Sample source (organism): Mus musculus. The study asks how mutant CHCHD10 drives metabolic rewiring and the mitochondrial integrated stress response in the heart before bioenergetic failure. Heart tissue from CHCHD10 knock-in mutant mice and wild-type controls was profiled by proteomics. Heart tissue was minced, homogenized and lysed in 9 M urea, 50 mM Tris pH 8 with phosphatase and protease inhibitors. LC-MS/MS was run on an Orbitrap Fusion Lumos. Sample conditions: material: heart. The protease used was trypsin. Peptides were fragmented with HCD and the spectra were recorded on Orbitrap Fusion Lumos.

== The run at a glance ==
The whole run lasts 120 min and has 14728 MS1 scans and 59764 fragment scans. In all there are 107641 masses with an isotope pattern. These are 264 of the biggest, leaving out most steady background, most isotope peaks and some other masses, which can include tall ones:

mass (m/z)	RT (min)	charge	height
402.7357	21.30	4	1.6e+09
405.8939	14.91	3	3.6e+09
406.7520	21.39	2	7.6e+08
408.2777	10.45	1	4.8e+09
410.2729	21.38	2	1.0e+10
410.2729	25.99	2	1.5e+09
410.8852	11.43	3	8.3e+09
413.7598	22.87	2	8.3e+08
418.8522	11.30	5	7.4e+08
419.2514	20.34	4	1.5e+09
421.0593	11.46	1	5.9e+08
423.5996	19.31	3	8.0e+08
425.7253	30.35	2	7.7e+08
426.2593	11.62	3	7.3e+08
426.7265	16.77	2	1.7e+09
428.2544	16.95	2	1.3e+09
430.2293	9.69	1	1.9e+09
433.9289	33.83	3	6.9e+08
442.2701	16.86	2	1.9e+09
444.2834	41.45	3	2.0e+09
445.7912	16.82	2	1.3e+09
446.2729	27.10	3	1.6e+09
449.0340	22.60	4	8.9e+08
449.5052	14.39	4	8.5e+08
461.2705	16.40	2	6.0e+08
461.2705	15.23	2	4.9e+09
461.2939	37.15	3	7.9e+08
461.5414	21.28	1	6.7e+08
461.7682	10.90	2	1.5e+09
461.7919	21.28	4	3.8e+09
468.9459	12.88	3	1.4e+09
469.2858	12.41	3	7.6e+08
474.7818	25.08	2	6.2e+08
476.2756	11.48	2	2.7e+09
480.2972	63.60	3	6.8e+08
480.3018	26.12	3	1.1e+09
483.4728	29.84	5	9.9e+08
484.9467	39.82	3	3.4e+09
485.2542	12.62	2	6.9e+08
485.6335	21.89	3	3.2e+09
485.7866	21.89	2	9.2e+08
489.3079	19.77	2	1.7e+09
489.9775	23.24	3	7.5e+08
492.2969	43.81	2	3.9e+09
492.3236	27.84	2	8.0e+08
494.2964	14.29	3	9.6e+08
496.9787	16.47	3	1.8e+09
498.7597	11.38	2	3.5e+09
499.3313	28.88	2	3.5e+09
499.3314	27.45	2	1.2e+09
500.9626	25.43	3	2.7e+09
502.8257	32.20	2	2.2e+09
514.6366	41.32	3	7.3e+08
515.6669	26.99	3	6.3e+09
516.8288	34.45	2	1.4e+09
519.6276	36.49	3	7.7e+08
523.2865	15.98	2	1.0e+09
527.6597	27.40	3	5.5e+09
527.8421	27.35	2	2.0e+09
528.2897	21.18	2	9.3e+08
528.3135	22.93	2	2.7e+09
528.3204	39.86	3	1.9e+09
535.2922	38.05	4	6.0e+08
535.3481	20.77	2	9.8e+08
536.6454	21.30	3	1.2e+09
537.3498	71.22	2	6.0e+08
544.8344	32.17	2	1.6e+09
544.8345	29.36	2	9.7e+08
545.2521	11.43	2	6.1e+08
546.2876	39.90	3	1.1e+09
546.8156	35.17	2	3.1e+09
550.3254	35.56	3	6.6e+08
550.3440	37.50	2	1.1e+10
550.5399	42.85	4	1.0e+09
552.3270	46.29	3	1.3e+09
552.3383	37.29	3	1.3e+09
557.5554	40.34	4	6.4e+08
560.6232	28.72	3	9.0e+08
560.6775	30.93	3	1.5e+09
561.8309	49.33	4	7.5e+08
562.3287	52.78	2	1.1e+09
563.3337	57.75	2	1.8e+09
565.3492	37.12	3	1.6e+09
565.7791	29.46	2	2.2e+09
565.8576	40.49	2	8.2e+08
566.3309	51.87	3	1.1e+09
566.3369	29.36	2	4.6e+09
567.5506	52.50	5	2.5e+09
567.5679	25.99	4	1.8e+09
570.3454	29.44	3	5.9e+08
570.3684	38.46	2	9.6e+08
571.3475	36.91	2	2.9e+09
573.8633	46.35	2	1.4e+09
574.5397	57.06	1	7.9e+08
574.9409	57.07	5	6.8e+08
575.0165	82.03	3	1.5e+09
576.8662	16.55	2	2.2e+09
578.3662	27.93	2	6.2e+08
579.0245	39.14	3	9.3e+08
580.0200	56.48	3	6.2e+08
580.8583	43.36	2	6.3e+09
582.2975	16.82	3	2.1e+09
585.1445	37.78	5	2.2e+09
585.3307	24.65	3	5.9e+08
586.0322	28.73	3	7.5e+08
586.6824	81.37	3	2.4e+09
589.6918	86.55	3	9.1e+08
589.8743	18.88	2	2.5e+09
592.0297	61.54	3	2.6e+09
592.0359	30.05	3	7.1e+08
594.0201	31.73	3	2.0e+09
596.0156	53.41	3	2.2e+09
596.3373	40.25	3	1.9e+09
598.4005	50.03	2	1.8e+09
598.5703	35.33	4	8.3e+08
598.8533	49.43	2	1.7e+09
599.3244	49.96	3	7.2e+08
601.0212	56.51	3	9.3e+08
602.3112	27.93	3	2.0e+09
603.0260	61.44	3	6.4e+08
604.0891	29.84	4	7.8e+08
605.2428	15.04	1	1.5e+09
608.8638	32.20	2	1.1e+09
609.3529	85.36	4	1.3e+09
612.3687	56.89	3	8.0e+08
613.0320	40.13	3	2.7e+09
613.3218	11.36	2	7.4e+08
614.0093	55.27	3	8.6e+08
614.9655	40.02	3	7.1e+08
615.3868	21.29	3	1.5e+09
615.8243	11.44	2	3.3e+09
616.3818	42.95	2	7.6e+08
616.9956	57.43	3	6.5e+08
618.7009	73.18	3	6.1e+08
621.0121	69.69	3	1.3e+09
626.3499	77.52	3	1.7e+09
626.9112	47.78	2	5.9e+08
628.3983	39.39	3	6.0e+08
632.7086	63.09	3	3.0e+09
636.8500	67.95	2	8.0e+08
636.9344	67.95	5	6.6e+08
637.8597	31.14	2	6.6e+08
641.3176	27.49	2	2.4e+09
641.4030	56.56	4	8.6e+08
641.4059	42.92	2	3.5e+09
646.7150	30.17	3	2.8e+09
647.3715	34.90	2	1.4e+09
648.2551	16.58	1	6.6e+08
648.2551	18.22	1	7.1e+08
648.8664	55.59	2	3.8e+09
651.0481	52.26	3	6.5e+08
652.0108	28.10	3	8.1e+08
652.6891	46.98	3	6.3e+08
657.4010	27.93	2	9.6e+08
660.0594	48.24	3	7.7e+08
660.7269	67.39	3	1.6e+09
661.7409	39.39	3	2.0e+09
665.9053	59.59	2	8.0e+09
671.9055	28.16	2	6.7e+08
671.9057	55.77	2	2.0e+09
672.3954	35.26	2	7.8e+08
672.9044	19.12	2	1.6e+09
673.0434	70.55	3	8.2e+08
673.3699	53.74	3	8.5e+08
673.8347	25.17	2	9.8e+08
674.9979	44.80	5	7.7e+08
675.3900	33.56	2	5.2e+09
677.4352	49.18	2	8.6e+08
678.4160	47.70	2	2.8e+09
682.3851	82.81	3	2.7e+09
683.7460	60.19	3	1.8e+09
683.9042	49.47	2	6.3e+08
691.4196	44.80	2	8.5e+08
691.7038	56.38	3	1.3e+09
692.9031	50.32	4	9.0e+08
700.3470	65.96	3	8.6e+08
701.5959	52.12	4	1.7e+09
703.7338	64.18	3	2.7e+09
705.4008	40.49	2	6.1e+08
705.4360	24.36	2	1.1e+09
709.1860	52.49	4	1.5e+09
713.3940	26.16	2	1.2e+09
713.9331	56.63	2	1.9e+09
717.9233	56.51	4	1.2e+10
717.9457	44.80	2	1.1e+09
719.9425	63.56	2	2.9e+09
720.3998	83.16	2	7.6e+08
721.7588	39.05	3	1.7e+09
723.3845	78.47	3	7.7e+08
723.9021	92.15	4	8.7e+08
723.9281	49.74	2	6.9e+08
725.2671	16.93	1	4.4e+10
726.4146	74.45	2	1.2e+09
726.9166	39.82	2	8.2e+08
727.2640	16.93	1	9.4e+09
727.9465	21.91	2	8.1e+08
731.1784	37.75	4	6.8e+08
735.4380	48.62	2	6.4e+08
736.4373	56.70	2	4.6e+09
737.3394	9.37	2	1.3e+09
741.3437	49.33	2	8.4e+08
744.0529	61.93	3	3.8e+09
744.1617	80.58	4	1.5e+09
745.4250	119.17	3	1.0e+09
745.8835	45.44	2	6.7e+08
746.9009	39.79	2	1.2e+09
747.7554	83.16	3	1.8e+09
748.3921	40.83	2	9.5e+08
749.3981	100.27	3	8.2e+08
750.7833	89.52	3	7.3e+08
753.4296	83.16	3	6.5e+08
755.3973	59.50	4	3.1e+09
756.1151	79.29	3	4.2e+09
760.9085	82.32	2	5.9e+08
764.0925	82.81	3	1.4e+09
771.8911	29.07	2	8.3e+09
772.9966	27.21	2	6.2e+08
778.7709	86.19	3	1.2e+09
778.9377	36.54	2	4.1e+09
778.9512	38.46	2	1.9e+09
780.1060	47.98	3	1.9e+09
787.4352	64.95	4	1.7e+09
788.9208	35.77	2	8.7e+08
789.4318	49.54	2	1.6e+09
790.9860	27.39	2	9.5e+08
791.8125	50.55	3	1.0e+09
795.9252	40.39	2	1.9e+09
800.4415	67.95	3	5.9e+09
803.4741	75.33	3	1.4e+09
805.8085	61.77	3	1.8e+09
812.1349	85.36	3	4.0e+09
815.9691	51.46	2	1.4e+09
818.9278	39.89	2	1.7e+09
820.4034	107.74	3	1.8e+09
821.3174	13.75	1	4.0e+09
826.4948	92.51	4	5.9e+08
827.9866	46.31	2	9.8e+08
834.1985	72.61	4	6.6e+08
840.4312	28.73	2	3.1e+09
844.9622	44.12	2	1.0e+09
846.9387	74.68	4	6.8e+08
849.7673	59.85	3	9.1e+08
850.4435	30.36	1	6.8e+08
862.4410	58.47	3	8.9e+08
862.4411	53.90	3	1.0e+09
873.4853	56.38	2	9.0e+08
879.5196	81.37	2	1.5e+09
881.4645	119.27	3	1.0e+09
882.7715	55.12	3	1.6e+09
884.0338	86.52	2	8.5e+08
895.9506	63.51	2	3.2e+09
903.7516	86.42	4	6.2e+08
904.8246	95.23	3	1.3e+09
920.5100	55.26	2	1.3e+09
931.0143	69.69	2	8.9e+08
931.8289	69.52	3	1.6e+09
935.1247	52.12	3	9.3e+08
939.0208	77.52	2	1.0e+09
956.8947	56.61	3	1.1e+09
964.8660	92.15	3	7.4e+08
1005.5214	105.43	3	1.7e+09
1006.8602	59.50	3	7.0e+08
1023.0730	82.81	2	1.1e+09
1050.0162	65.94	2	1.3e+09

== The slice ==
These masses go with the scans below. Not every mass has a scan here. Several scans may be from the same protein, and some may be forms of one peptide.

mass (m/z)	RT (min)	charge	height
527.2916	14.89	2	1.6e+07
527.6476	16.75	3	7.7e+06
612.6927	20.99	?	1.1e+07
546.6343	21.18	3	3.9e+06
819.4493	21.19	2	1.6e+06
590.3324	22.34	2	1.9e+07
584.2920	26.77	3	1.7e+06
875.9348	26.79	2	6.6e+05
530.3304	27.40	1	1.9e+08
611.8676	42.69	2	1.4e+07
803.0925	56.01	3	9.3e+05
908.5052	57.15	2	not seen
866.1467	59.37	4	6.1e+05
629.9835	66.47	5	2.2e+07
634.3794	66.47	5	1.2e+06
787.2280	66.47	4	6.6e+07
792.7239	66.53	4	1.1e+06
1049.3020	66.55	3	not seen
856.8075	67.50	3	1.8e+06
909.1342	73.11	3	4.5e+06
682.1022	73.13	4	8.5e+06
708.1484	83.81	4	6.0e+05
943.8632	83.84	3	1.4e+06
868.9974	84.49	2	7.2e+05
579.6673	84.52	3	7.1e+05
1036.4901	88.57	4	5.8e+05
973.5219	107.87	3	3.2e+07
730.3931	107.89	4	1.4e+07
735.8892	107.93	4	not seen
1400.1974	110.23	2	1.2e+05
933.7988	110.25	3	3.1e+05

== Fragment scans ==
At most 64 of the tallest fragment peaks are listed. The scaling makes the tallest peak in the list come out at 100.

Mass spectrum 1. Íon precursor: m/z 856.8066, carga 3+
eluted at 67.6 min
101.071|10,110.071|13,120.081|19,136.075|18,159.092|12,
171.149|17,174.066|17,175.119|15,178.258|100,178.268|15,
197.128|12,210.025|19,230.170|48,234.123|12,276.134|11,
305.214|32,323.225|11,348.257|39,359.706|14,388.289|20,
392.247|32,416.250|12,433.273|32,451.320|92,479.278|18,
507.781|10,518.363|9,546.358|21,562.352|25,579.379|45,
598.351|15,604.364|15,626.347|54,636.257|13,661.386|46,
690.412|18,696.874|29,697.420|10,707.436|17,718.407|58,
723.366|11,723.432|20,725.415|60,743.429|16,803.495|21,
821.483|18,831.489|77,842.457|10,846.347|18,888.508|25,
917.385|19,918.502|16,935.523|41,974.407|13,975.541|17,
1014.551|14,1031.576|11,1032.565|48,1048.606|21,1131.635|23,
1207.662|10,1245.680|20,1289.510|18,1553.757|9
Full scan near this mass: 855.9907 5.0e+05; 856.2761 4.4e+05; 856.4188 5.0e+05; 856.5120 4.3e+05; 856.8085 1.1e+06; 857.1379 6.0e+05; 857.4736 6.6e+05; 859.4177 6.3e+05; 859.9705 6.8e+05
Best candidate: (tmtpro)-QIDGIGSGVNFQLNNQQK(tmtpro) [very high]
From: F-box only protein 4 (Fbxo4, Q8CHQ0)
Assigned peaks:
451.320	y1
579.379	y2
707.436	y3
821.483	y4
935.523	y5
1048.606	y6
433.273	b1
546.358	b2
661.386	b3
718.407	b4
831.489	b5
888.508	b6
975.541	b7
1032.565	b8
1131.635	b9
1245.680	b10
562.352	y2-NH3
690.412	y3-NH3
918.502	y5-NH3
1031.576	y6-NH3
1014.551	b8-H2O
518.363	a2
803.495	a5
276.134	int(FQ)
101.071	imm Q
120.081	imm F
305.214	tag ion

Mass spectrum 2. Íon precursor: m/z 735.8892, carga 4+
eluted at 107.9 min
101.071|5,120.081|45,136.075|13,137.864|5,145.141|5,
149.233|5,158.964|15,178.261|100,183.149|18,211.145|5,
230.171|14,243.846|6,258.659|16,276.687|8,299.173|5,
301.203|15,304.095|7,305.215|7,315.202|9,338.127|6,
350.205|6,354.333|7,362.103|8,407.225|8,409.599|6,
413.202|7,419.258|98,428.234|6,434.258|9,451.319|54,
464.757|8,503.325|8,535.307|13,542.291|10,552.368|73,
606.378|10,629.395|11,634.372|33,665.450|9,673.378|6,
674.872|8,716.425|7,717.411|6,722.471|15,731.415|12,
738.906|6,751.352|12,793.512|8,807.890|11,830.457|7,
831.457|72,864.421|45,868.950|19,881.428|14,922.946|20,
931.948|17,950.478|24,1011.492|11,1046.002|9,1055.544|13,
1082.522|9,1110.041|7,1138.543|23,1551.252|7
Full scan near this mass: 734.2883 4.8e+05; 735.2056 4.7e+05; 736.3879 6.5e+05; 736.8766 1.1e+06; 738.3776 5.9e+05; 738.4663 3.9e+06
Best candidate: not identified

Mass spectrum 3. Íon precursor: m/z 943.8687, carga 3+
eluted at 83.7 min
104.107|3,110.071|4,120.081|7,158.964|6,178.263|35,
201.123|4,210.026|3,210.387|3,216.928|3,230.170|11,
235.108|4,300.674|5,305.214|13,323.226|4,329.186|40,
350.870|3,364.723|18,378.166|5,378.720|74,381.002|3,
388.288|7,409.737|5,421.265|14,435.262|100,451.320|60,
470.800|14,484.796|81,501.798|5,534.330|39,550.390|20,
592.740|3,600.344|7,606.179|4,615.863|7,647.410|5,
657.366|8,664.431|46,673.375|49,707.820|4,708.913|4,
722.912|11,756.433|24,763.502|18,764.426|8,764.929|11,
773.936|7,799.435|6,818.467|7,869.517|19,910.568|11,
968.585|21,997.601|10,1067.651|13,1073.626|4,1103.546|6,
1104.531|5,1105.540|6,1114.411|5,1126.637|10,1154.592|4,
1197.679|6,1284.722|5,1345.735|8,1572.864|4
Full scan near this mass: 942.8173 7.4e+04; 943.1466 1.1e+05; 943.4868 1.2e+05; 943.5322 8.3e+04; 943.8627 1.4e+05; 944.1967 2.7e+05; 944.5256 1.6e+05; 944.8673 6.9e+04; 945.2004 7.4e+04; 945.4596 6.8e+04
Best candidate: (tmtpro)-GTHGVIVVYDVTSAESFVNVK(tmtpro) [high]
From: Ras-related protein Rab-35 (Rab35, Q6PHN9)
Assigned peaks:
451.320	y1
550.390	y2
664.431	y3
763.502	y4
910.568	y5
997.601	y6
1126.637	y7
1197.679	y8
1284.722	y9
600.344	b3
300.674	b3 2+
657.366	b4
329.186	b4 2+
756.433	b5
378.720	b5 2+
869.517	b6
435.262	b6 2+
968.585	b7
484.796	b7 2+
1067.651	b8
534.330	b8 2+
615.863	b9 2+
1345.735	b10
673.375	b10 2+
722.912	b11 2+
647.410	y3-NH3
764.426	b12-H2O 2+
201.123	int(VT)
235.108	int(SF)
378.166	int(VYD)
110.071	imm H
120.081	imm F
305.214	tag ion
764.929	b12-H2O 2+ isotope

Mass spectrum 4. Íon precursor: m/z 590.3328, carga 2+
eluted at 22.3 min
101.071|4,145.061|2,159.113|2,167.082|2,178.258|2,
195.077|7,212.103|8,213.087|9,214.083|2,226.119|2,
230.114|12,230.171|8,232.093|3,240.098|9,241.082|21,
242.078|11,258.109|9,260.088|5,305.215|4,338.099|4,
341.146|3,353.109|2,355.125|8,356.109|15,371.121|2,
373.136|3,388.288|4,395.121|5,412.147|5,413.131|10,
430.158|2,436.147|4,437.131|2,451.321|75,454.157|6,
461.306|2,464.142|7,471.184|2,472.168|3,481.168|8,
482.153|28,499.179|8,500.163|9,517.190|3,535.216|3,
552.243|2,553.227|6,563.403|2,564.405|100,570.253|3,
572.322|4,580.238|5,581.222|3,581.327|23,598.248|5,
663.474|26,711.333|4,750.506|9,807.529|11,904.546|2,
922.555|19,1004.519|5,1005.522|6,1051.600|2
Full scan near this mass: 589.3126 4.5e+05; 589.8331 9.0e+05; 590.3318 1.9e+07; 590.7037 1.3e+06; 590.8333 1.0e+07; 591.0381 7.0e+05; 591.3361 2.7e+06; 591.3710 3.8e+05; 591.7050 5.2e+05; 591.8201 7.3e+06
Best candidate: QEDGSVLK(tmtpro) [very high]
From: Protein-glutamine gamma-glutamyltransferase 2 (Tgm2, P21981)
Assigned peaks:
451.321	y1
564.405	y2
663.474	y3
750.506	y4
807.529	y5
922.555	y6
1051.600	y7
258.109	b2
373.136	b3
430.158	b4
517.190	b5
904.546	y6-H2O
240.098	b2-H2O
241.082	b2-NH3
355.125	b3-H2O
356.109	b3-NH3
412.147	b4-H2O
413.131	b4-NH3
499.179	b5-H2O
500.163	b5-NH3
598.248	b6-H2O
711.333	b7-H2O
101.071	a1
230.114	a2
581.327	precursor-H2O 2+
145.061	int(GS)
242.078	int(DGS-H2O)
260.088	int(DGS)
305.215	tag ion

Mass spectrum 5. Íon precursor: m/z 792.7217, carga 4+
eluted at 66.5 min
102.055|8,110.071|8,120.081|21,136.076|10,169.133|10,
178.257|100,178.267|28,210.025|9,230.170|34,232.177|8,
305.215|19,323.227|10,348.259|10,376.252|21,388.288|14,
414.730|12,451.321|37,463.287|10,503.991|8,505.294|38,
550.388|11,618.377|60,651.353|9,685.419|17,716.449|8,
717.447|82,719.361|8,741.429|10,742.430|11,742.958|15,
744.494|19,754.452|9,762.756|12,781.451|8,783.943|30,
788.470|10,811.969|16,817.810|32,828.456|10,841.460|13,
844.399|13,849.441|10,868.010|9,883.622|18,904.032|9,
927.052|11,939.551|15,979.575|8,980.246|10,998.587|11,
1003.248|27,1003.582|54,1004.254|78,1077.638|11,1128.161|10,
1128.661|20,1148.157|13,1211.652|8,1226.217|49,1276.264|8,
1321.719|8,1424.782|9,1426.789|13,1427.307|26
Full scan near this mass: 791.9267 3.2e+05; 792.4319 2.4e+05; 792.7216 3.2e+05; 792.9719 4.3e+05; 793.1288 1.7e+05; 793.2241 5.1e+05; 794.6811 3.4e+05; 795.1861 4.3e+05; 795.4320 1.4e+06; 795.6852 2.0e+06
Best candidate: (tmtpro)-AEIVPVTTTVLDDK(tmtpro)GDK(tmtpro)K(tmtpro) + a sodium ion in place of a proton (+21.982 Da) (site open) [high]
From: 3-ketoacyl-CoA thiolase A, peroxisomal (Acaa1a, Q921H8)
Assigned peaks:
451.321	y1
883.622	y2
744.494	y5 2+
927.052	y8 2+
1077.638	y11 2+
1128.161	y12 2+
1226.217	y14 2+
817.810	y14 3+
376.252	b1
505.294	b2
618.377	b3
717.447	b4
348.259	a1
788.470	precursor-NH3 4+
102.055	imm E
305.215	tag ion
1128.661	y12 2+ isotope

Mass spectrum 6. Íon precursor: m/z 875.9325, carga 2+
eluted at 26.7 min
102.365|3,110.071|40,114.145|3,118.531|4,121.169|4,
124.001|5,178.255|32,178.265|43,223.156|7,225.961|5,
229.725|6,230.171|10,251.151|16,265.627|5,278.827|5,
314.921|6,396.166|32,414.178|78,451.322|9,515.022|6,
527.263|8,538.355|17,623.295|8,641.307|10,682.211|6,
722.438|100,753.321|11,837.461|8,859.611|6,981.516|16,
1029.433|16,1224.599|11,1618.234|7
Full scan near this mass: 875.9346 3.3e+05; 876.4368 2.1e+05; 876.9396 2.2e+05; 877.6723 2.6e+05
Best candidate: EFHLNESGDPSSK(tmtpro) [very high]
From: Protein SET (Set, Q9EQU5)
Assigned peaks:
451.322	y1
538.355	y2
722.438	y4
837.461	y5
981.516	y7
1224.599	y9
414.178	b3
527.263	b4
641.307	b5
1029.433	b9
396.166	b3-H2O
623.295	b5-H2O
753.321	b6-NH3
223.156	int(HL-CO)
251.151	int(HL)
110.071	imm H

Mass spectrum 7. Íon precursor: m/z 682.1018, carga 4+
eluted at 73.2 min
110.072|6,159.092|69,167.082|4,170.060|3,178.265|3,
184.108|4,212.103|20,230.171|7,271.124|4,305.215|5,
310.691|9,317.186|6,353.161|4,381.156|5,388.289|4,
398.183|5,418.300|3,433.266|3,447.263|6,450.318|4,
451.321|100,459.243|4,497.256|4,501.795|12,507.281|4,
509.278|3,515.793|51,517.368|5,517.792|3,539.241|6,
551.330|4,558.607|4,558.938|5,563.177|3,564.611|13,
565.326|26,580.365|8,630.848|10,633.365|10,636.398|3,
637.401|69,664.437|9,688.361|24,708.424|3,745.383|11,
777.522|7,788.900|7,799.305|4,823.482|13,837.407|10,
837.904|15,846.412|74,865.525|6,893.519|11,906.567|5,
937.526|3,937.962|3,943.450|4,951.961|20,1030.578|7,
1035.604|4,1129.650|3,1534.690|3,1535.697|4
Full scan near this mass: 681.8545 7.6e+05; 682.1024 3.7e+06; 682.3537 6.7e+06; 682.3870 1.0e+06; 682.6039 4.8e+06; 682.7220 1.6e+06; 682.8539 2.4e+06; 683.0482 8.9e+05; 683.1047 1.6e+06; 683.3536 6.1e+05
Best candidate: (tmtpro)-RGDFIHVMDNSDPNWWK(tmtpro) [very high]
From: Growth factor receptor-bound protein 2 (Grb2, Q60631)
Assigned peaks:
451.321	y1
637.401	y2
823.482	y3
937.526	y4
517.792	y5 2+
633.365	b3
317.186	b3 2+
893.519	b5
447.263	b5 2+
1030.578	b6
515.793	b6 2+
1129.650	b7
565.326	b7 2+
630.848	b8 2+
688.361	b9 2+
459.243	b9 3+
745.383	b10 2+
497.256	b10 3+
788.900	b11 2+
846.412	b12 2+
564.611	b12 3+
951.961	b14 2+
310.691	y2-NH3 2+
509.278	y5-NH3 2+
507.281	b6-NH3 2+
837.407	b12-H2O 2+
837.904	b12-NH3 2+
943.450	b14-NH3 2+
865.525	a5
184.108	int(PN-CO)
212.103	int(PN)
398.183	int(PNW)
110.072	imm H
159.092	imm W
305.215	tag ion

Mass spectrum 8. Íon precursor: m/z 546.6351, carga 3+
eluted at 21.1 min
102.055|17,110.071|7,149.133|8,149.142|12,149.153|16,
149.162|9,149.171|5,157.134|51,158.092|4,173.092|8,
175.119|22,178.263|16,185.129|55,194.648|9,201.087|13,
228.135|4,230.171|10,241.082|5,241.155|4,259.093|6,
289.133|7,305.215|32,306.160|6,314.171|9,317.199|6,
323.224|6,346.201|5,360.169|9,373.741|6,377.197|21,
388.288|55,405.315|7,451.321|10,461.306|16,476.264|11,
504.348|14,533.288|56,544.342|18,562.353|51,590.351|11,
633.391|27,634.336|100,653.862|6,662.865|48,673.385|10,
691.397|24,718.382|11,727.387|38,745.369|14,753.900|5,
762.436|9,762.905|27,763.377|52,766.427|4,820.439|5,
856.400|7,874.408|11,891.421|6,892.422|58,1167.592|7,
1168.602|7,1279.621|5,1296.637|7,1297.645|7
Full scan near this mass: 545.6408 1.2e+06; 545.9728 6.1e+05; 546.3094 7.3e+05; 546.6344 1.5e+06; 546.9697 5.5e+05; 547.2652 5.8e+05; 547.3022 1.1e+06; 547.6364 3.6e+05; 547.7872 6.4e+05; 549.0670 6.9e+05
Best candidate: LAEK(tmtpro)EETGVAMR [very high]
From: Protein-glutamine gamma-glutamyltransferase 2 (Tgm2, P21981)
Assigned peaks:
175.119	y1
306.160	y2
377.197	y3
476.264	y4
533.288	y5
634.336	y6
763.377	y7
892.422	y8
662.865	y9 2+
727.387	y10 2+
762.905	y11 2+
185.129	b2
314.171	b3
373.741	b4 2+
158.092	y1-NH3
289.133	y2-NH3
360.169	y3-NH3
745.369	y7-H2O
874.408	y8-H2O
653.862	y9-H2O 2+
718.382	y10-H2O 2+
753.900	y11-H2O 2+
157.134	a2
173.092	int(AE-CO)
201.087	int(AE)
228.135	int(GVA)
241.082	int(EE-H2O)
259.093	int(EE)
544.342	int(EK(tmtpro)-H2O)
562.353	int(EK(tmtpro))
633.391	int(AEK(tmtpro))
673.385	int(EK(tmtpro)E-H2O)
691.397	int(EK(tmtpro)E)
762.436	int(AEK(tmtpro)E)
820.439	int(EK(tmtpro)EE)
102.055	imm E
305.215	tag ion

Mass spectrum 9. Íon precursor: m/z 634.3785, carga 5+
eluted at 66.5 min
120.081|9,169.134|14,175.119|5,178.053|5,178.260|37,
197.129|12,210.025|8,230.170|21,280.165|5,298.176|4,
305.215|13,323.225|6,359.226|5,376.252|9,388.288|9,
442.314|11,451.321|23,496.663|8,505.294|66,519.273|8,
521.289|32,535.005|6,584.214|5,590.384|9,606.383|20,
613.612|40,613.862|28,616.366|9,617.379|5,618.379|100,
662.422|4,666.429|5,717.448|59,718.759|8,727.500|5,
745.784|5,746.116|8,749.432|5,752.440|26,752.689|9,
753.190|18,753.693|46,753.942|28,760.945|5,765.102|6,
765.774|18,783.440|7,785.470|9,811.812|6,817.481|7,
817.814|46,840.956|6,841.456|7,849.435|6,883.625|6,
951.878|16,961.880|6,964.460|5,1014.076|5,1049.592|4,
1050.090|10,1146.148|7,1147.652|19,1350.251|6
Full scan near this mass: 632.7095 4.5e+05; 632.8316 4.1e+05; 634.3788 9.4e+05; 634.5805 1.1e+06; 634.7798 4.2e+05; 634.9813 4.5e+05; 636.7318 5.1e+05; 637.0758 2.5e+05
The same neutral mass as scan 5, in a different charge state and at about the same time. A modification may sit on another residue here, which would move the fragments between the two sites. Recurring here: scan 5's b1, b2, b3, b4, y1, y2 and y14 3+.
Best candidate: (tmtpro)-AEIVPVTTTVLDDK(tmtpro)GDK(tmtpro)K(tmtpro) plus a sodium ion in place of a proton (+21.982 Da), site not determined [high]
From: 3-ketoacyl-CoA thiolase A, peroxisomal (Acaa1a, Q921H8)
Assigned peaks:
451.321	y1
883.625	y2
442.314	y2 2+
496.663	y5 3+
535.005	y6 3+
718.759	y11 3+
752.440	y12 3+
785.470	y13 3+
817.814	y14 3+
376.252	b1
505.294	b2
618.379	b3
717.448	b4
590.384	a3
169.134	int(VP-CO)
197.129	int(VP)
280.165	int(PVT-H2O)
298.176	int(PVT)
305.215	tag ion

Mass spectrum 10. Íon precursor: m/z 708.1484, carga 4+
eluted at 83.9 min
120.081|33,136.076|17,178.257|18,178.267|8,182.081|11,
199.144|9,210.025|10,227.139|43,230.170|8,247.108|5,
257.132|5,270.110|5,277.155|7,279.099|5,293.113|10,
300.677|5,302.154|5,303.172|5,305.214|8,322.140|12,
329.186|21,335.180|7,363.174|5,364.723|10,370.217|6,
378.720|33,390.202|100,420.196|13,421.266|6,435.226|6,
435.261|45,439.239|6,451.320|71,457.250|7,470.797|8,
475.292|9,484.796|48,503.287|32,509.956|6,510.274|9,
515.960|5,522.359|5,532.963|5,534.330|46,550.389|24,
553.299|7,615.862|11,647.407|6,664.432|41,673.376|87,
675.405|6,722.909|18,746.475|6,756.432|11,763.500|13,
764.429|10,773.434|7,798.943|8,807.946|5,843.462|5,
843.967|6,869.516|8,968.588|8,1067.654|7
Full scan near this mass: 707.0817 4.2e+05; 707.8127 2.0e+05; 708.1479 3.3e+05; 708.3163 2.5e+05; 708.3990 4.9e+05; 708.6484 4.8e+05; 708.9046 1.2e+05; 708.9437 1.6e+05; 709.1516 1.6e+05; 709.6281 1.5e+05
The same neutral mass as scan 3, in a different charge state and at about the same time. Shared peaks include that scan's b8 2+, b9 2+, b10 2+, b11 2+, y1, y2, y3 and y4.
Best candidate: (tmtpro)-GTHGVIVVYDVTSAESFVNVK(tmtpro) [very high]
From: Ras-related protein Rab-35 (Rab35, Q6PHN9)
Assigned peaks:
451.320	y1
550.389	y2
664.432	y3
763.500	y4
300.677	b3 2+
329.186	b4 2+
756.432	b5
378.720	b5 2+
869.516	b6
435.261	b6 2+
968.588	b7
484.796	b7 2+
1067.654	b8
534.330	b8 2+
615.862	b9 2+
673.376	b10 2+
722.909	b11 2+
773.434	b12 2+
647.407	y3-NH3
746.475	y4-NH3
764.429	b12-H2O 2+
807.946	b13-H2O 2+
843.462	b14-H2O 2+
199.144	int(VV)
279.099	int(YD)
475.292	int(IVVY)
120.081	imm F
136.076	imm Y
305.214	tag ion
843.967	b14-H2O 2+ isotope

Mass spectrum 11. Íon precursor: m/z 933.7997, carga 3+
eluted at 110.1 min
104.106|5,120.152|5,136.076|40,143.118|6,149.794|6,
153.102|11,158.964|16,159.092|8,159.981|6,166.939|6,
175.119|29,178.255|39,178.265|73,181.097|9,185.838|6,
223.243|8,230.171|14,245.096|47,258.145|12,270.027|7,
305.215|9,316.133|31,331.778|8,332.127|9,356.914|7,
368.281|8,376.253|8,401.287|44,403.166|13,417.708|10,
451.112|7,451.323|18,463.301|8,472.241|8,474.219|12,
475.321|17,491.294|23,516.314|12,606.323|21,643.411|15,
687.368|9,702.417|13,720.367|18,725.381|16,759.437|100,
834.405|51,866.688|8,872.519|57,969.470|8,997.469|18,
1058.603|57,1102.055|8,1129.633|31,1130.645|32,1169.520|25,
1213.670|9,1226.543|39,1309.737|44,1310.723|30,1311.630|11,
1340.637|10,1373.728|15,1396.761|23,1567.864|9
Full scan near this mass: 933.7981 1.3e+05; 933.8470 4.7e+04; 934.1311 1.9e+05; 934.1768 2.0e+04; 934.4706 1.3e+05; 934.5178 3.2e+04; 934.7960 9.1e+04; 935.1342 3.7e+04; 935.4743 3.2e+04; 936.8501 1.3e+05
Best candidate: (tmtpro)-WDNNYGDGISPM(ox)AWIGSVDILR [very high]
From: Protein-glutamine gamma-glutamyltransferase 2 (Tgm2, P21981)
Assigned peaks:
175.119	y1
401.287	y3
516.314	y4
702.417	y6
759.437	y7
872.519	y8
1058.603	y9
1129.633	y10
1373.728	y12
687.368	y12 2+
491.294	b1
606.323	b2
720.367	b3
834.405	b4
997.469	b5
1169.520	b7
1226.543	b8
1396.761	y13-CH4SO
463.301	a1
969.470	a5
245.096	int(PM(ox))
258.145	int(GIS)
316.133	int(PM(ox)A)
332.127	int(SPM(ox))
403.166	int(SPM(ox)A)
136.076	imm Y
159.092	imm W
305.215	tag ion
1130.645	y10 isotope

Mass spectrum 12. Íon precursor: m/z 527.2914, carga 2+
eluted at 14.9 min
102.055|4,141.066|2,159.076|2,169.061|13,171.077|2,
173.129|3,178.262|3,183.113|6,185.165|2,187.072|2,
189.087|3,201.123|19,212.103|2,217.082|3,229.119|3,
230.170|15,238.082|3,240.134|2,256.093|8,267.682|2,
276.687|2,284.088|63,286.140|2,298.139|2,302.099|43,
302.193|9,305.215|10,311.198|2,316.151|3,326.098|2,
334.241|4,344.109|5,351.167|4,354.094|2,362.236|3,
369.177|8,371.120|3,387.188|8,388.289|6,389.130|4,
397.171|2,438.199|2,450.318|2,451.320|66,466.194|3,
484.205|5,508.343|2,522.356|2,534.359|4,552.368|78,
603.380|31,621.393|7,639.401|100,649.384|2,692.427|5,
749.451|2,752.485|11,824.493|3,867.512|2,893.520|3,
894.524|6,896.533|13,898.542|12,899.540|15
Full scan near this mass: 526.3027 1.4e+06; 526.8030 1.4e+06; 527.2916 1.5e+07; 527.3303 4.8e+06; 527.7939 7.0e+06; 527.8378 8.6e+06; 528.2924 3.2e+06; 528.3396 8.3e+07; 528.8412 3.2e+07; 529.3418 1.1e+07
Best candidate: EGDLSTK(tmtpro) [very high]
From: Protein-glutamine gamma-glutamyltransferase 2 (Tgm2, P21981)
Assigned peaks:
451.320	y1
552.368	y2
639.401	y3
752.485	y4
867.512	y5
187.072	b2
302.099	b3
534.359	y2-H2O
621.393	y3-H2O
169.061	b2-H2O
284.088	b3-H2O
397.171	b4-H2O
484.205	b5-H2O
102.055	a1
159.076	a2
171.077	int(ST-H2O)
173.129	int(LS-CO)
183.113	int(LS-H2O)
189.087	int(ST)
201.123	int(LS)
229.119	int(DL)
286.140	int(GDL)
298.139	int(DLS-H2O)
316.151	int(DLS)
305.215	tag ion

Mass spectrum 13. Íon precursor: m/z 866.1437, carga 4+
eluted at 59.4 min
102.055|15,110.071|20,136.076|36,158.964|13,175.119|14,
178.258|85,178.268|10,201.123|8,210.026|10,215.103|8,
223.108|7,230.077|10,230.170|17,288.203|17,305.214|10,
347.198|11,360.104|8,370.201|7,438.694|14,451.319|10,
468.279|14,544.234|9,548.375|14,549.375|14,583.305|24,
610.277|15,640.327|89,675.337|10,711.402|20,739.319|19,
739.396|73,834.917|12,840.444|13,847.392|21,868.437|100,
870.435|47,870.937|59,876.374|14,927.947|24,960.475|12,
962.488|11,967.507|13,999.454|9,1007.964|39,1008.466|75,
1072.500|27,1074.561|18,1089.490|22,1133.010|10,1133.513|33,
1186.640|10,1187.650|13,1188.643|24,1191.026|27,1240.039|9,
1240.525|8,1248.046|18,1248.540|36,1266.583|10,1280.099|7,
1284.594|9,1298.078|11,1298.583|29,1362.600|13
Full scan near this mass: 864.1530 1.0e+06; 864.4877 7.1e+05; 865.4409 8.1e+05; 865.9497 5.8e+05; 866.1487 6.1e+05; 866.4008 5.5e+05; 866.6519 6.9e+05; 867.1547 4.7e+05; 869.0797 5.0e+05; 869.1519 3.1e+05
Best candidate: (tmtpro)-YDGVEVDDSYC(cam)DALTRPEPVHEFC(cam)AGR [high]
From: ADAMTS-like protein 2 (Adamtsl2, Q7TSK7)
Assigned peaks:
175.119	y1
610.277	y5
739.319	y6
876.374	y7
438.694	y7 2+
1072.500	y9
1298.583	y11
834.917	y14 2+
870.435	y15 2+
927.947	y16 2+
1007.964	y17 2+
1089.490	y18 2+
1133.010	y19 2+
1248.046	y21 2+
468.279	b1
583.305	b2
640.327	b3
739.396	b4
868.437	b5
967.507	b6
1284.594	b9
999.454	y17-NH3 2+
1266.583	b9-H2O
711.402	a4
840.444	a5
215.103	int(VD)
102.055	imm E
110.071	imm H
136.076	imm Y
305.214	tag ion
870.937	y15 2+ isotope
1008.466	y17 2+ isotope
1248.540	y21 2+ isotope

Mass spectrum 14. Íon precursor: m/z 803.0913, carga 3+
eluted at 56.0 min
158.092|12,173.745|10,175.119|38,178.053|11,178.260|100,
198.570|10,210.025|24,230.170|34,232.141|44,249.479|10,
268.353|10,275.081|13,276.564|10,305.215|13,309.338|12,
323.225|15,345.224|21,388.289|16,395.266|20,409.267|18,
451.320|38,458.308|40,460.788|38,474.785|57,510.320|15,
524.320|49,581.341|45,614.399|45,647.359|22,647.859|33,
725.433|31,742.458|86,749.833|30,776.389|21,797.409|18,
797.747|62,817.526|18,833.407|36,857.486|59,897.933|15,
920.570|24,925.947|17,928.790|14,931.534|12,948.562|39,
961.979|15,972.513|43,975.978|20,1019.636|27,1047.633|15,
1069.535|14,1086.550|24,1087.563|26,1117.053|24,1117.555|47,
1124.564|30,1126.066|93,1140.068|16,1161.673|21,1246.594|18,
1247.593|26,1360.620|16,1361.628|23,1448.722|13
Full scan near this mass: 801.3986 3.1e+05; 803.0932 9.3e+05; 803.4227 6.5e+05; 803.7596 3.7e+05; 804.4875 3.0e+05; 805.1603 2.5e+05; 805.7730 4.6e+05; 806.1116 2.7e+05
Best candidate: (tmtpro)-RVVSAMVNC(cam)NDDQGVLLGR [very high]
From: Protein-glutamine gamma-glutamyltransferase 2 (Tgm2, P21981)
Assigned peaks:
175.119	y1
232.141	y2
345.224	y3
458.308	y4
614.399	y6
742.458	y7
857.486	y8
972.513	y9
1086.550	y10
1246.594	y11
1360.620	y12
817.526	b5
409.267	b5 2+
948.562	b6
474.785	b6 2+
1047.633	b7
524.320	b7 2+
1161.673	b8
581.341	b8 2+
833.407	b12 2+
925.947	b14 2+
158.092	y1-NH3
725.433	y7-NH3
1069.535	y10-NH3
931.534	b6-NH3
920.570	a6
1019.636	a7
797.409	precursor-NH3 3+
275.081	int(NC(cam))
305.215	tag ion
1247.593	y11 isotope
1361.628	y12 isotope

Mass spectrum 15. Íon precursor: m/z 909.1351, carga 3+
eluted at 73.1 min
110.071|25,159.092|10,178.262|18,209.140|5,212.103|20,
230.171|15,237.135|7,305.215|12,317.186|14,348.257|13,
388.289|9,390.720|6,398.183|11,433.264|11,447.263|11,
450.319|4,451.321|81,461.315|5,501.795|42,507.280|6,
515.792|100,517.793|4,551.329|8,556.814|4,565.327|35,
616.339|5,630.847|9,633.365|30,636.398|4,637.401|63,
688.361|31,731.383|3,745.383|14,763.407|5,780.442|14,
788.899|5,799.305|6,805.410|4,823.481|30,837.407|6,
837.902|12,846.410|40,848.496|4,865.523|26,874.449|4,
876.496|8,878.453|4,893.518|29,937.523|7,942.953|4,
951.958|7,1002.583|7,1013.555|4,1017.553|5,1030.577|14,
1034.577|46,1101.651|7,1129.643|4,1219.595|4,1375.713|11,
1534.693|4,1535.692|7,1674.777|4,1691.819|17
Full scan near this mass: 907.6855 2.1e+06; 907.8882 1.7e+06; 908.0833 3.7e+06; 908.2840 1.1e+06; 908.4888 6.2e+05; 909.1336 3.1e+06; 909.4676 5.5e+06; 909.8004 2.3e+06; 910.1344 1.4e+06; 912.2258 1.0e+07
The same neutral mass as scan 7, at another charge and at about the same time. Recurring here: scan 7's b11 2+, b12 2+, b14 2+, y1, y2, y3, y4 and y5 2+.
Best candidate: (tmtpro)-RGDFIHVMDNSDPNWWK(tmtpro) [very high]
From: Growth factor receptor-bound protein 2 (Grb2, Q60631)
Assigned peaks:
451.321	y1
637.401	y2
823.481	y3
937.523	y4
1034.577	y5
517.793	y5 2+
461.315	b1
633.365	b3
317.186	b3 2+
390.720	b4 2+
893.518	b5
447.263	b5 2+
1030.577	b6
515.792	b6 2+
1129.643	b7
565.327	b7 2+
630.847	b8 2+
1375.713	b9
688.361	b9 2+
745.383	b10 2+
788.899	b11 2+
1691.819	b12
846.410	b12 2+
951.958	b14 2+
1017.553	y5-NH3
616.339	b3-NH3
763.407	b4-NH3
876.496	b5-NH3
1013.555	b6-NH3
507.280	b6-NH3 2+
556.814	b7-NH3 2+
1674.777	b12-NH3
837.407	b12-H2O 2+
837.902	b12-NH3 2+
942.953	b14-H2O 2+
865.523	a5
1002.583	a6
1101.651	a7
209.140	int(HV-CO)
212.103	int(PN)
237.135	int(HV)
398.183	int(PNW)
110.071	imm H
159.092	imm W
305.215	tag ion

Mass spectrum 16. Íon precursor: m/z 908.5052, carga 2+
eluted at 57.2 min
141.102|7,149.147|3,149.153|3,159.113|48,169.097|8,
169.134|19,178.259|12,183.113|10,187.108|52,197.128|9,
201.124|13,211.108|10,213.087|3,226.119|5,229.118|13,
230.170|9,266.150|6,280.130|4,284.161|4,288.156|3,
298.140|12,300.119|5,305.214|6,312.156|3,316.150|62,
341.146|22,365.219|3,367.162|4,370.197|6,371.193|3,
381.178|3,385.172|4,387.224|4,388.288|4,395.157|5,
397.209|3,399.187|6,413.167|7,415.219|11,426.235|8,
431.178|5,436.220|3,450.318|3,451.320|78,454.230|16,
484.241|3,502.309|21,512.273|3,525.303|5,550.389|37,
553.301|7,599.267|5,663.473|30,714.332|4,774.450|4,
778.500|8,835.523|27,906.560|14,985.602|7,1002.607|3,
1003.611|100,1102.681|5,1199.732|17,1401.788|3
Best candidate: SVEVSDPVPAGDLVK(tmtpro) [very high]
From: Protein-glutamine gamma-glutamyltransferase 2 (Tgm2, P21981)
Assigned peaks:
451.320	y1
550.389	y2
663.473	y3
778.500	y4
835.523	y5
906.560	y6
1003.611	y7
502.309	y7 2+
1102.681	y8
1199.732	y9
1401.788	y11
187.108	b2
316.150	b3
415.219	b4
714.332	b7
985.602	y7-H2O
169.097	b2-H2O
298.140	b3-H2O
397.209	b4-H2O
484.241	b5-H2O
599.267	b6-H2O
159.113	a2
288.156	a3
387.224	a4
169.134	int(PV-CO)
197.128	int(PV)
201.124	int(VE-CO)
211.108	int(VE-H2O)
213.087	int(DP)
226.119	int(PAG)
229.118	int(VE)
300.119	int(SDP)
312.156	int(DPV)
341.146	int(PAGD)
365.219	int(PVPA)
399.187	int(VSDP)
431.178	int(EVSD)
454.230	int(PAGDL)
553.301	int(PAGDLV)
305.214	tag ion

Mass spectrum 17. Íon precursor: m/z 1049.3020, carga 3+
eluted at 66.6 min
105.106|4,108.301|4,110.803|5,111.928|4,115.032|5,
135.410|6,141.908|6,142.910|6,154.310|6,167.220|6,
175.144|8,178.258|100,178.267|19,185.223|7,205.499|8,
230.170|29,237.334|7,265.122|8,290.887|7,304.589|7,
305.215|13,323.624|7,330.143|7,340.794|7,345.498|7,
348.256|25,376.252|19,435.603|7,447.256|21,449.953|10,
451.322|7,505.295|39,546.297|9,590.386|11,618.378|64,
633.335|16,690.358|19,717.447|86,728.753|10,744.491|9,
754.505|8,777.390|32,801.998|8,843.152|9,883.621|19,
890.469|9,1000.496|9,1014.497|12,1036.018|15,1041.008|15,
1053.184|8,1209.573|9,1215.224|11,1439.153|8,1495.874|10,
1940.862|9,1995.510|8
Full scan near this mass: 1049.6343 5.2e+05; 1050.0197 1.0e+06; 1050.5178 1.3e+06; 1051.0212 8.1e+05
Against scan 9, the neutral mass is about 21.97 Da lighter. Recurring here: scan 9's b1, b2, b3, b4, y1 and y2.
Best candidate: (tmtpro)-AEIVPVTTTVLDDK(tmtpro)GDK(tmtpro)K(tmtpro) [high]
From: 3-ketoacyl-CoA thiolase A, peroxisomal (Acaa1a, Q921H8)
Assigned peaks:
451.322	y1
883.621	y2
744.491	y5 2+
801.998	y6 2+
1215.224	y14 2+
376.252	b1
505.295	b2
618.378	b3
717.447	b4
348.256	a1
590.386	a3
305.215	tag ion

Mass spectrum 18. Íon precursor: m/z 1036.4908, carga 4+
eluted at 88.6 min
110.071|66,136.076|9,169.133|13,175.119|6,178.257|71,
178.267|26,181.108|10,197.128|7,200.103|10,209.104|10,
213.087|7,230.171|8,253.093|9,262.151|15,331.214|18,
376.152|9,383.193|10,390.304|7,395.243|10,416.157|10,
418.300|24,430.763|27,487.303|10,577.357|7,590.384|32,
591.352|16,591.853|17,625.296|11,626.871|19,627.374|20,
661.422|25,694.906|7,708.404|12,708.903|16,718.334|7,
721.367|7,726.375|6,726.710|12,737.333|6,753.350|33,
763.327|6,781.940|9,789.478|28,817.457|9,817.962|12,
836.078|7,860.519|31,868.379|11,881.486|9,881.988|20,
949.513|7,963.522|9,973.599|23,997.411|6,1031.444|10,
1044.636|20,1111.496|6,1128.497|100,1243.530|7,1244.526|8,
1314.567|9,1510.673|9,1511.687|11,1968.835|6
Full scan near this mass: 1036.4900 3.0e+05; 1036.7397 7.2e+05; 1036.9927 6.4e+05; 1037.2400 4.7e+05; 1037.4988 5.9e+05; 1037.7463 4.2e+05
Best candidate: (tmtpro)-ITAAQALAHAYFAQYHDPDDEPVADPYDQSFESR [very high]
From: Mitogen-activated protein kinase 14 (Mapk14, P47811)
Assigned peaks:
175.119	y1
262.151	y2
625.296	y5
753.350	y6
868.379	y7
1031.444	y8
1128.497	y9
1243.530	y10
1314.567	y11
1510.673	y13
418.300	b1
590.384	b3
661.422	b4
789.478	b5
860.519	b6
973.599	b7
1044.636	b8
591.352	b9 2+
626.871	b10 2+
708.404	b11 2+
781.940	b12 2+
817.457	b13 2+
881.486	b14 2+
726.375	b17 3+
390.304	a1
169.133	int(PV-CO)
181.108	int(AH-CO)
197.128	int(PV)
200.103	int(AQ)
209.104	int(AH)
213.087	int(DP)
253.093	int(HD)
376.152	int(DPY)
383.193	int(PVAD)
416.157	int(YHD)
110.071	imm H
136.076	imm Y
591.853	b9 2+ isotope
627.374	b10 2+ isotope
708.903	b11 2+ isotope
726.710	b17 3+ isotope
817.962	b13 2+ isotope
881.988	b14 2+ isotope
1244.526	y10 isotope
1511.687	y13 isotope

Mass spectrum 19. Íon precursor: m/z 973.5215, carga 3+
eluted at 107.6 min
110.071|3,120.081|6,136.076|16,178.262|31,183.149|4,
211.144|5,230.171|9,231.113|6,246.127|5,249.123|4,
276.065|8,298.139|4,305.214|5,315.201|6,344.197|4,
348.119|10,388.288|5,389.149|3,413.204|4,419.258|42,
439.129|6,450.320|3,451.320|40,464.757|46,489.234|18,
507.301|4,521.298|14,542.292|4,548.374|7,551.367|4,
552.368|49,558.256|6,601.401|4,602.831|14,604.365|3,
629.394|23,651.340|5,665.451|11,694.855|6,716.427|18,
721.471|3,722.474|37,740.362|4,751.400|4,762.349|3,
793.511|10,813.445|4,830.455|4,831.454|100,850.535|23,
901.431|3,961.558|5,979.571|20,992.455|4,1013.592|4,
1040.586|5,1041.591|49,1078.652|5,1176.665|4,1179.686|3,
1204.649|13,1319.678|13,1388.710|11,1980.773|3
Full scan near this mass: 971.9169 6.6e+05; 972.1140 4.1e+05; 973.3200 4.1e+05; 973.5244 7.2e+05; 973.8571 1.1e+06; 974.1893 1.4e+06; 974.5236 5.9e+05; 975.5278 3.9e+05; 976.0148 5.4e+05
Best candidate: (tmtpro)-NPLSDPLYDC(cam)IFTVEGAGLTK(tmtpro) [very high]
From: Protein-glutamine gamma-glutamyltransferase 2 (Tgm2, P21981)
Assigned peaks:
451.320	y1
552.368	y2
665.451	y3
722.474	y4
793.511	y5
850.535	y6
979.571	y7
1078.652	y8
1179.686	y9
419.258	b1
629.394	b3
716.427	b4
831.454	b5
1041.591	b7
1204.649	b8
1319.678	b9
961.558	y7-H2O
813.445	b5-H2O
601.401	a3
1013.592	a7
1176.665	a8
183.149	int(PL-CO)
211.144	int(PL)
231.113	int(FT-H2O)
249.123	int(FT)
276.065	int(DC(cam))
389.149	int(DC(cam)I)
413.204	int(PLSD)
439.129	int(YDC(cam))
489.234	int(DPLY)
762.349	int(PLYDC(cam)I)
120.081	imm F
136.076	imm Y
305.214	tag ion

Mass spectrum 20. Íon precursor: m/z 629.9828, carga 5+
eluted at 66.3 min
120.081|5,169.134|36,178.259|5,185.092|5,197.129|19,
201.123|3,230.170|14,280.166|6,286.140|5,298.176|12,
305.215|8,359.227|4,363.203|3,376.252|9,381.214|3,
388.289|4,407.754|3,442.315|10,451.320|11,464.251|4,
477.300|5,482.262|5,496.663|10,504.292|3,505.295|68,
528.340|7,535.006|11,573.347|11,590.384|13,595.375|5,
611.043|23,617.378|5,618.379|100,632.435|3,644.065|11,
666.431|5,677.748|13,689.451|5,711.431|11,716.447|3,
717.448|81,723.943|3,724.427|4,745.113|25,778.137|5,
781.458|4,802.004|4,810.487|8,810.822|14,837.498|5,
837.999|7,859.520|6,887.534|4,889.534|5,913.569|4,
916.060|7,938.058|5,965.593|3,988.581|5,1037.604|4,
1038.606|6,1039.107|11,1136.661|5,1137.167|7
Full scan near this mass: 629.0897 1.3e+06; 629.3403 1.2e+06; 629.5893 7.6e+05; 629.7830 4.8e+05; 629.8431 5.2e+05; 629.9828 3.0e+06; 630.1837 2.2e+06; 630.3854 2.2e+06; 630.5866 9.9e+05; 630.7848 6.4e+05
Same neutral mass as scan 17, in a different charge state and at about the same time. The peaks in common include that scan's b1, b2, b3, b4, y1 and y6 2+.
Best candidate: (tmtpro)-AEIVPVTTTVLDDK(tmtpro)GDK(tmtpro)K(tmtpro) [very high]
From: 3-ketoacyl-CoA thiolase A, peroxisomal (Acaa1a, Q921H8)
Assigned peaks:
451.320	y1
442.315	y2 2+
528.340	y4 2+
496.663	y5 3+
802.004	y6 2+
535.006	y6 3+
859.520	y7 2+
573.347	y7 3+
916.060	y8 2+
611.043	y8 3+
965.593	y9 2+
644.065	y9 3+
677.748	y10 3+
711.431	y11 3+
745.113	y12 3+
778.137	y13 3+
810.487	y14 3+
376.252	b1
505.295	b2
618.379	b3
717.448	b4
913.569	b6
1037.604	b14-NH3 2+
477.300	a2
590.384	a3
689.451	a4
169.134	int(VP-CO)
197.129	int(VP)
201.123	int(VT)
280.166	int(PVT-H2O)
298.176	int(PVT)
305.215	tag ion
810.822	y14 3+ isotope

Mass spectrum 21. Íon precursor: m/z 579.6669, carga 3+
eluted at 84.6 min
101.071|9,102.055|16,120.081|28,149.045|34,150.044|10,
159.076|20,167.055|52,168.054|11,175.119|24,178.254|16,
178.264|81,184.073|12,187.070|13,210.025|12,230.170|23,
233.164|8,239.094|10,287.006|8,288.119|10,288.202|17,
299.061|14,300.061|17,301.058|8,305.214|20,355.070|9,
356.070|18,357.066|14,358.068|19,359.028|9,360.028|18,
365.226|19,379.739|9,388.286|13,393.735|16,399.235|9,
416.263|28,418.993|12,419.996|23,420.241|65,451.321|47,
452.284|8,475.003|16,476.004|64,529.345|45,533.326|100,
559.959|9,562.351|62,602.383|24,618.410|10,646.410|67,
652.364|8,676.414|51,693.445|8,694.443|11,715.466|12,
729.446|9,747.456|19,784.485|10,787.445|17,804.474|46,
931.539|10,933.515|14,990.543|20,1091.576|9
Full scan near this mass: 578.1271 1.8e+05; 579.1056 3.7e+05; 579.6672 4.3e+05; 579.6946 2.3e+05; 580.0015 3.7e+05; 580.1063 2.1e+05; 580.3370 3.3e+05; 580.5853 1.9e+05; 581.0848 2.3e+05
Best candidate: (tmtpro)-DLLTGEQFIQLR [very high]
From: Pre-mRNA-processing factor 39 (Prpf39, Q8K2Z2)
Assigned peaks:
175.119	y1
288.202	y2
416.263	y3
529.345	y4
676.414	y5
990.543	y8
1091.576	y9
420.241	b1
533.326	b2
646.410	b3
747.456	b4
804.474	b5
933.515	b6
399.235	y3-NH3
787.445	y6-NH3
729.446	b4-H2O
618.410	a3
288.119	int(TGE)
101.071	imm Q
102.055	imm E
120.081	imm F
305.214	tag ion
Probable co-eluting peptide: (tmtpro)-SPIISEIIEK(tmtpro), 3+, precursor 579.69. Ions: y1 451.321, b3 602.383, y3 693.445, b4 715.466, b6 931.539

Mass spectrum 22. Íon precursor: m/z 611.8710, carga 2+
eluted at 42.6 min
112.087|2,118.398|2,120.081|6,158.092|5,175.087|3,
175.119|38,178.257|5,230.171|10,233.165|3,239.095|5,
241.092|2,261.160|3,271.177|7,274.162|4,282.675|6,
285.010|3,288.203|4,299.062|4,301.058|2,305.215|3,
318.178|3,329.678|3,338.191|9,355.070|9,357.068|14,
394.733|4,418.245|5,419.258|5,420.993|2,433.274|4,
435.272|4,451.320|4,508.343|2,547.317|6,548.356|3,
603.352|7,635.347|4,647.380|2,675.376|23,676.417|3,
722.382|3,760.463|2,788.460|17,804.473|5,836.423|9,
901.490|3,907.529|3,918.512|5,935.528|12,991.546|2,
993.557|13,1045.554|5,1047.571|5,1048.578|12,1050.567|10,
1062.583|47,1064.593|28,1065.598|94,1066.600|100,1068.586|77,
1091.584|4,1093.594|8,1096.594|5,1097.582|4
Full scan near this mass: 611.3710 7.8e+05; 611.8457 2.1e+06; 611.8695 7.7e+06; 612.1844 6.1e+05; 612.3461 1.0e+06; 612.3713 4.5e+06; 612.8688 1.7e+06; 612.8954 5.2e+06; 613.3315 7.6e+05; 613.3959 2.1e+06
Best candidate: (tmtpro)-NQQIFLR [high]
From: Growth factor receptor-bound protein 2 (Grb2, Q60631)
Assigned peaks:
175.119	y1
288.203	y2
435.272	y3
548.356	y4
676.417	y5
804.473	y6
419.258	b1
547.317	b2
675.376	b3
788.460	b4
935.528	b5
158.092	y1-NH3
271.177	y2-NH3
418.245	y3-NH3
647.380	a3
760.463	a4
907.529	a5
603.352	precursor-NH3 2+
112.087	imm R-NH3
120.081	imm F
305.215	tag ion

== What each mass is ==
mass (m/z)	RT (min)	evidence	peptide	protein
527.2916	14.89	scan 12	EGDLSTK(tmtpro)	Tgm2
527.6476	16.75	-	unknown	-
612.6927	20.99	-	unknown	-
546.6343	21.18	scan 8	LAEK(tmtpro)EETGVAMR	Tgm2
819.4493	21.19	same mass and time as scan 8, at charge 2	LAEK(tmtpro)EETGVAMR	Tgm2
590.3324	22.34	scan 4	QEDGSVLK(tmtpro)	Tgm2
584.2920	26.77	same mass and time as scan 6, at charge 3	EFHLNESGDPSSK(tmtpro)	Set
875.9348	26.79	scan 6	EFHLNESGDPSSK(tmtpro)	Set
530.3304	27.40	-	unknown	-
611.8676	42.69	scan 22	(tmtpro)-NQQIFLR	Grb2
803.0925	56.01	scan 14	(tmtpro)-RVVSAMVNC(cam)NDDQGVLLGR	Tgm2
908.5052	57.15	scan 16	SVEVSDPVPAGDLVK(tmtpro)	Tgm2
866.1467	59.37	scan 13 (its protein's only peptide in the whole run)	(tmtpro)-YDGVEVDDSYC(cam)DALTRPEPVHEFC(cam)AGR	Adamtsl2 (rests on one peptide)
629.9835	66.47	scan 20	(tmtpro)-AEIVPVTTTVLDDK(tmtpro)GDK(tmtpro)K(tmtpro)	Acaa1a
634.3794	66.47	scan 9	(tmtpro)-AEIVPVTTTVLDDK(tmtpro)GDK(tmtpro)K(tmtpro) with a sodium ion in place of a proton (+21.982 Da); the site is not settled	Acaa1a
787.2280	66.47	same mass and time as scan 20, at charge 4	(tmtpro)-AEIVPVTTTVLDDK(tmtpro)GDK(tmtpro)K(tmtpro)	Acaa1a
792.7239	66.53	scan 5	(tmtpro)-AEIVPVTTTVLDDK(tmtpro)GDK(tmtpro)K(tmtpro), carrying a sodium ion in place of a proton (+21.982 Da) at an undetermined site	Acaa1a
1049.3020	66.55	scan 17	(tmtpro)-AEIVPVTTTVLDDK(tmtpro)GDK(tmtpro)K(tmtpro)	Acaa1a
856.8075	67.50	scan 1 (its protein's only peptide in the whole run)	(tmtpro)-QIDGIGSGVNFQLNNQQK(tmtpro)	Fbxo4 (rests on one peptide)
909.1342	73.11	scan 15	(tmtpro)-RGDFIHVMDNSDPNWWK(tmtpro)	Grb2
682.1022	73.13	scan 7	(tmtpro)-RGDFIHVMDNSDPNWWK(tmtpro)	Grb2
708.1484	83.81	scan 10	(tmtpro)-GTHGVIVVYDVTSAESFVNVK(tmtpro)	Rab35
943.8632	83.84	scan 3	(tmtpro)-GTHGVIVVYDVTSAESFVNVK(tmtpro)	Rab35
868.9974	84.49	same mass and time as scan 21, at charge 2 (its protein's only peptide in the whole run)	(tmtpro)-DLLTGEQFIQLR	Prpf39 (rests on one peptide)
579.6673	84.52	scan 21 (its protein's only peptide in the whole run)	(tmtpro)-DLLTGEQFIQLR	Prpf39 (rests on one peptide)
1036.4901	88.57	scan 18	(tmtpro)-ITAAQALAHAYFAQYHDPDDEPVADPYDQSFESR	Mapk14
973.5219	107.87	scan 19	(tmtpro)-NPLSDPLYDC(cam)IFTVEGAGLTK(tmtpro)	Tgm2
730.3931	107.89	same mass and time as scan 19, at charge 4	(tmtpro)-NPLSDPLYDC(cam)IFTVEGAGLTK(tmtpro)	Tgm2
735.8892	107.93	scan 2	unknown	-
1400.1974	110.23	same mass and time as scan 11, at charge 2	(tmtpro)-WDNNYGDGISPM(ox)AWIGSVDILR	Tgm2
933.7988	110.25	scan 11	(tmtpro)-WDNNYGDGISPM(ox)AWIGSVDILR	Tgm2

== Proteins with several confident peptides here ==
- Scans 4, 8, 11, 12, 14, 16 and 19: 7 peptides of Protein-glutamine gamma-glutamyltransferase 2 (Tgm2, P21981). These scans cover residues 222-262, 381-387, 407-414, 465-476, 610-630 and 634-648 of its 686 residues.
- Scans 7, 15 and 22: 2 peptides of Growth factor receptor-bound protein 2 (Grb2, Q60631). These scans cover residues 143-149 and 179-195 of its 217 residues.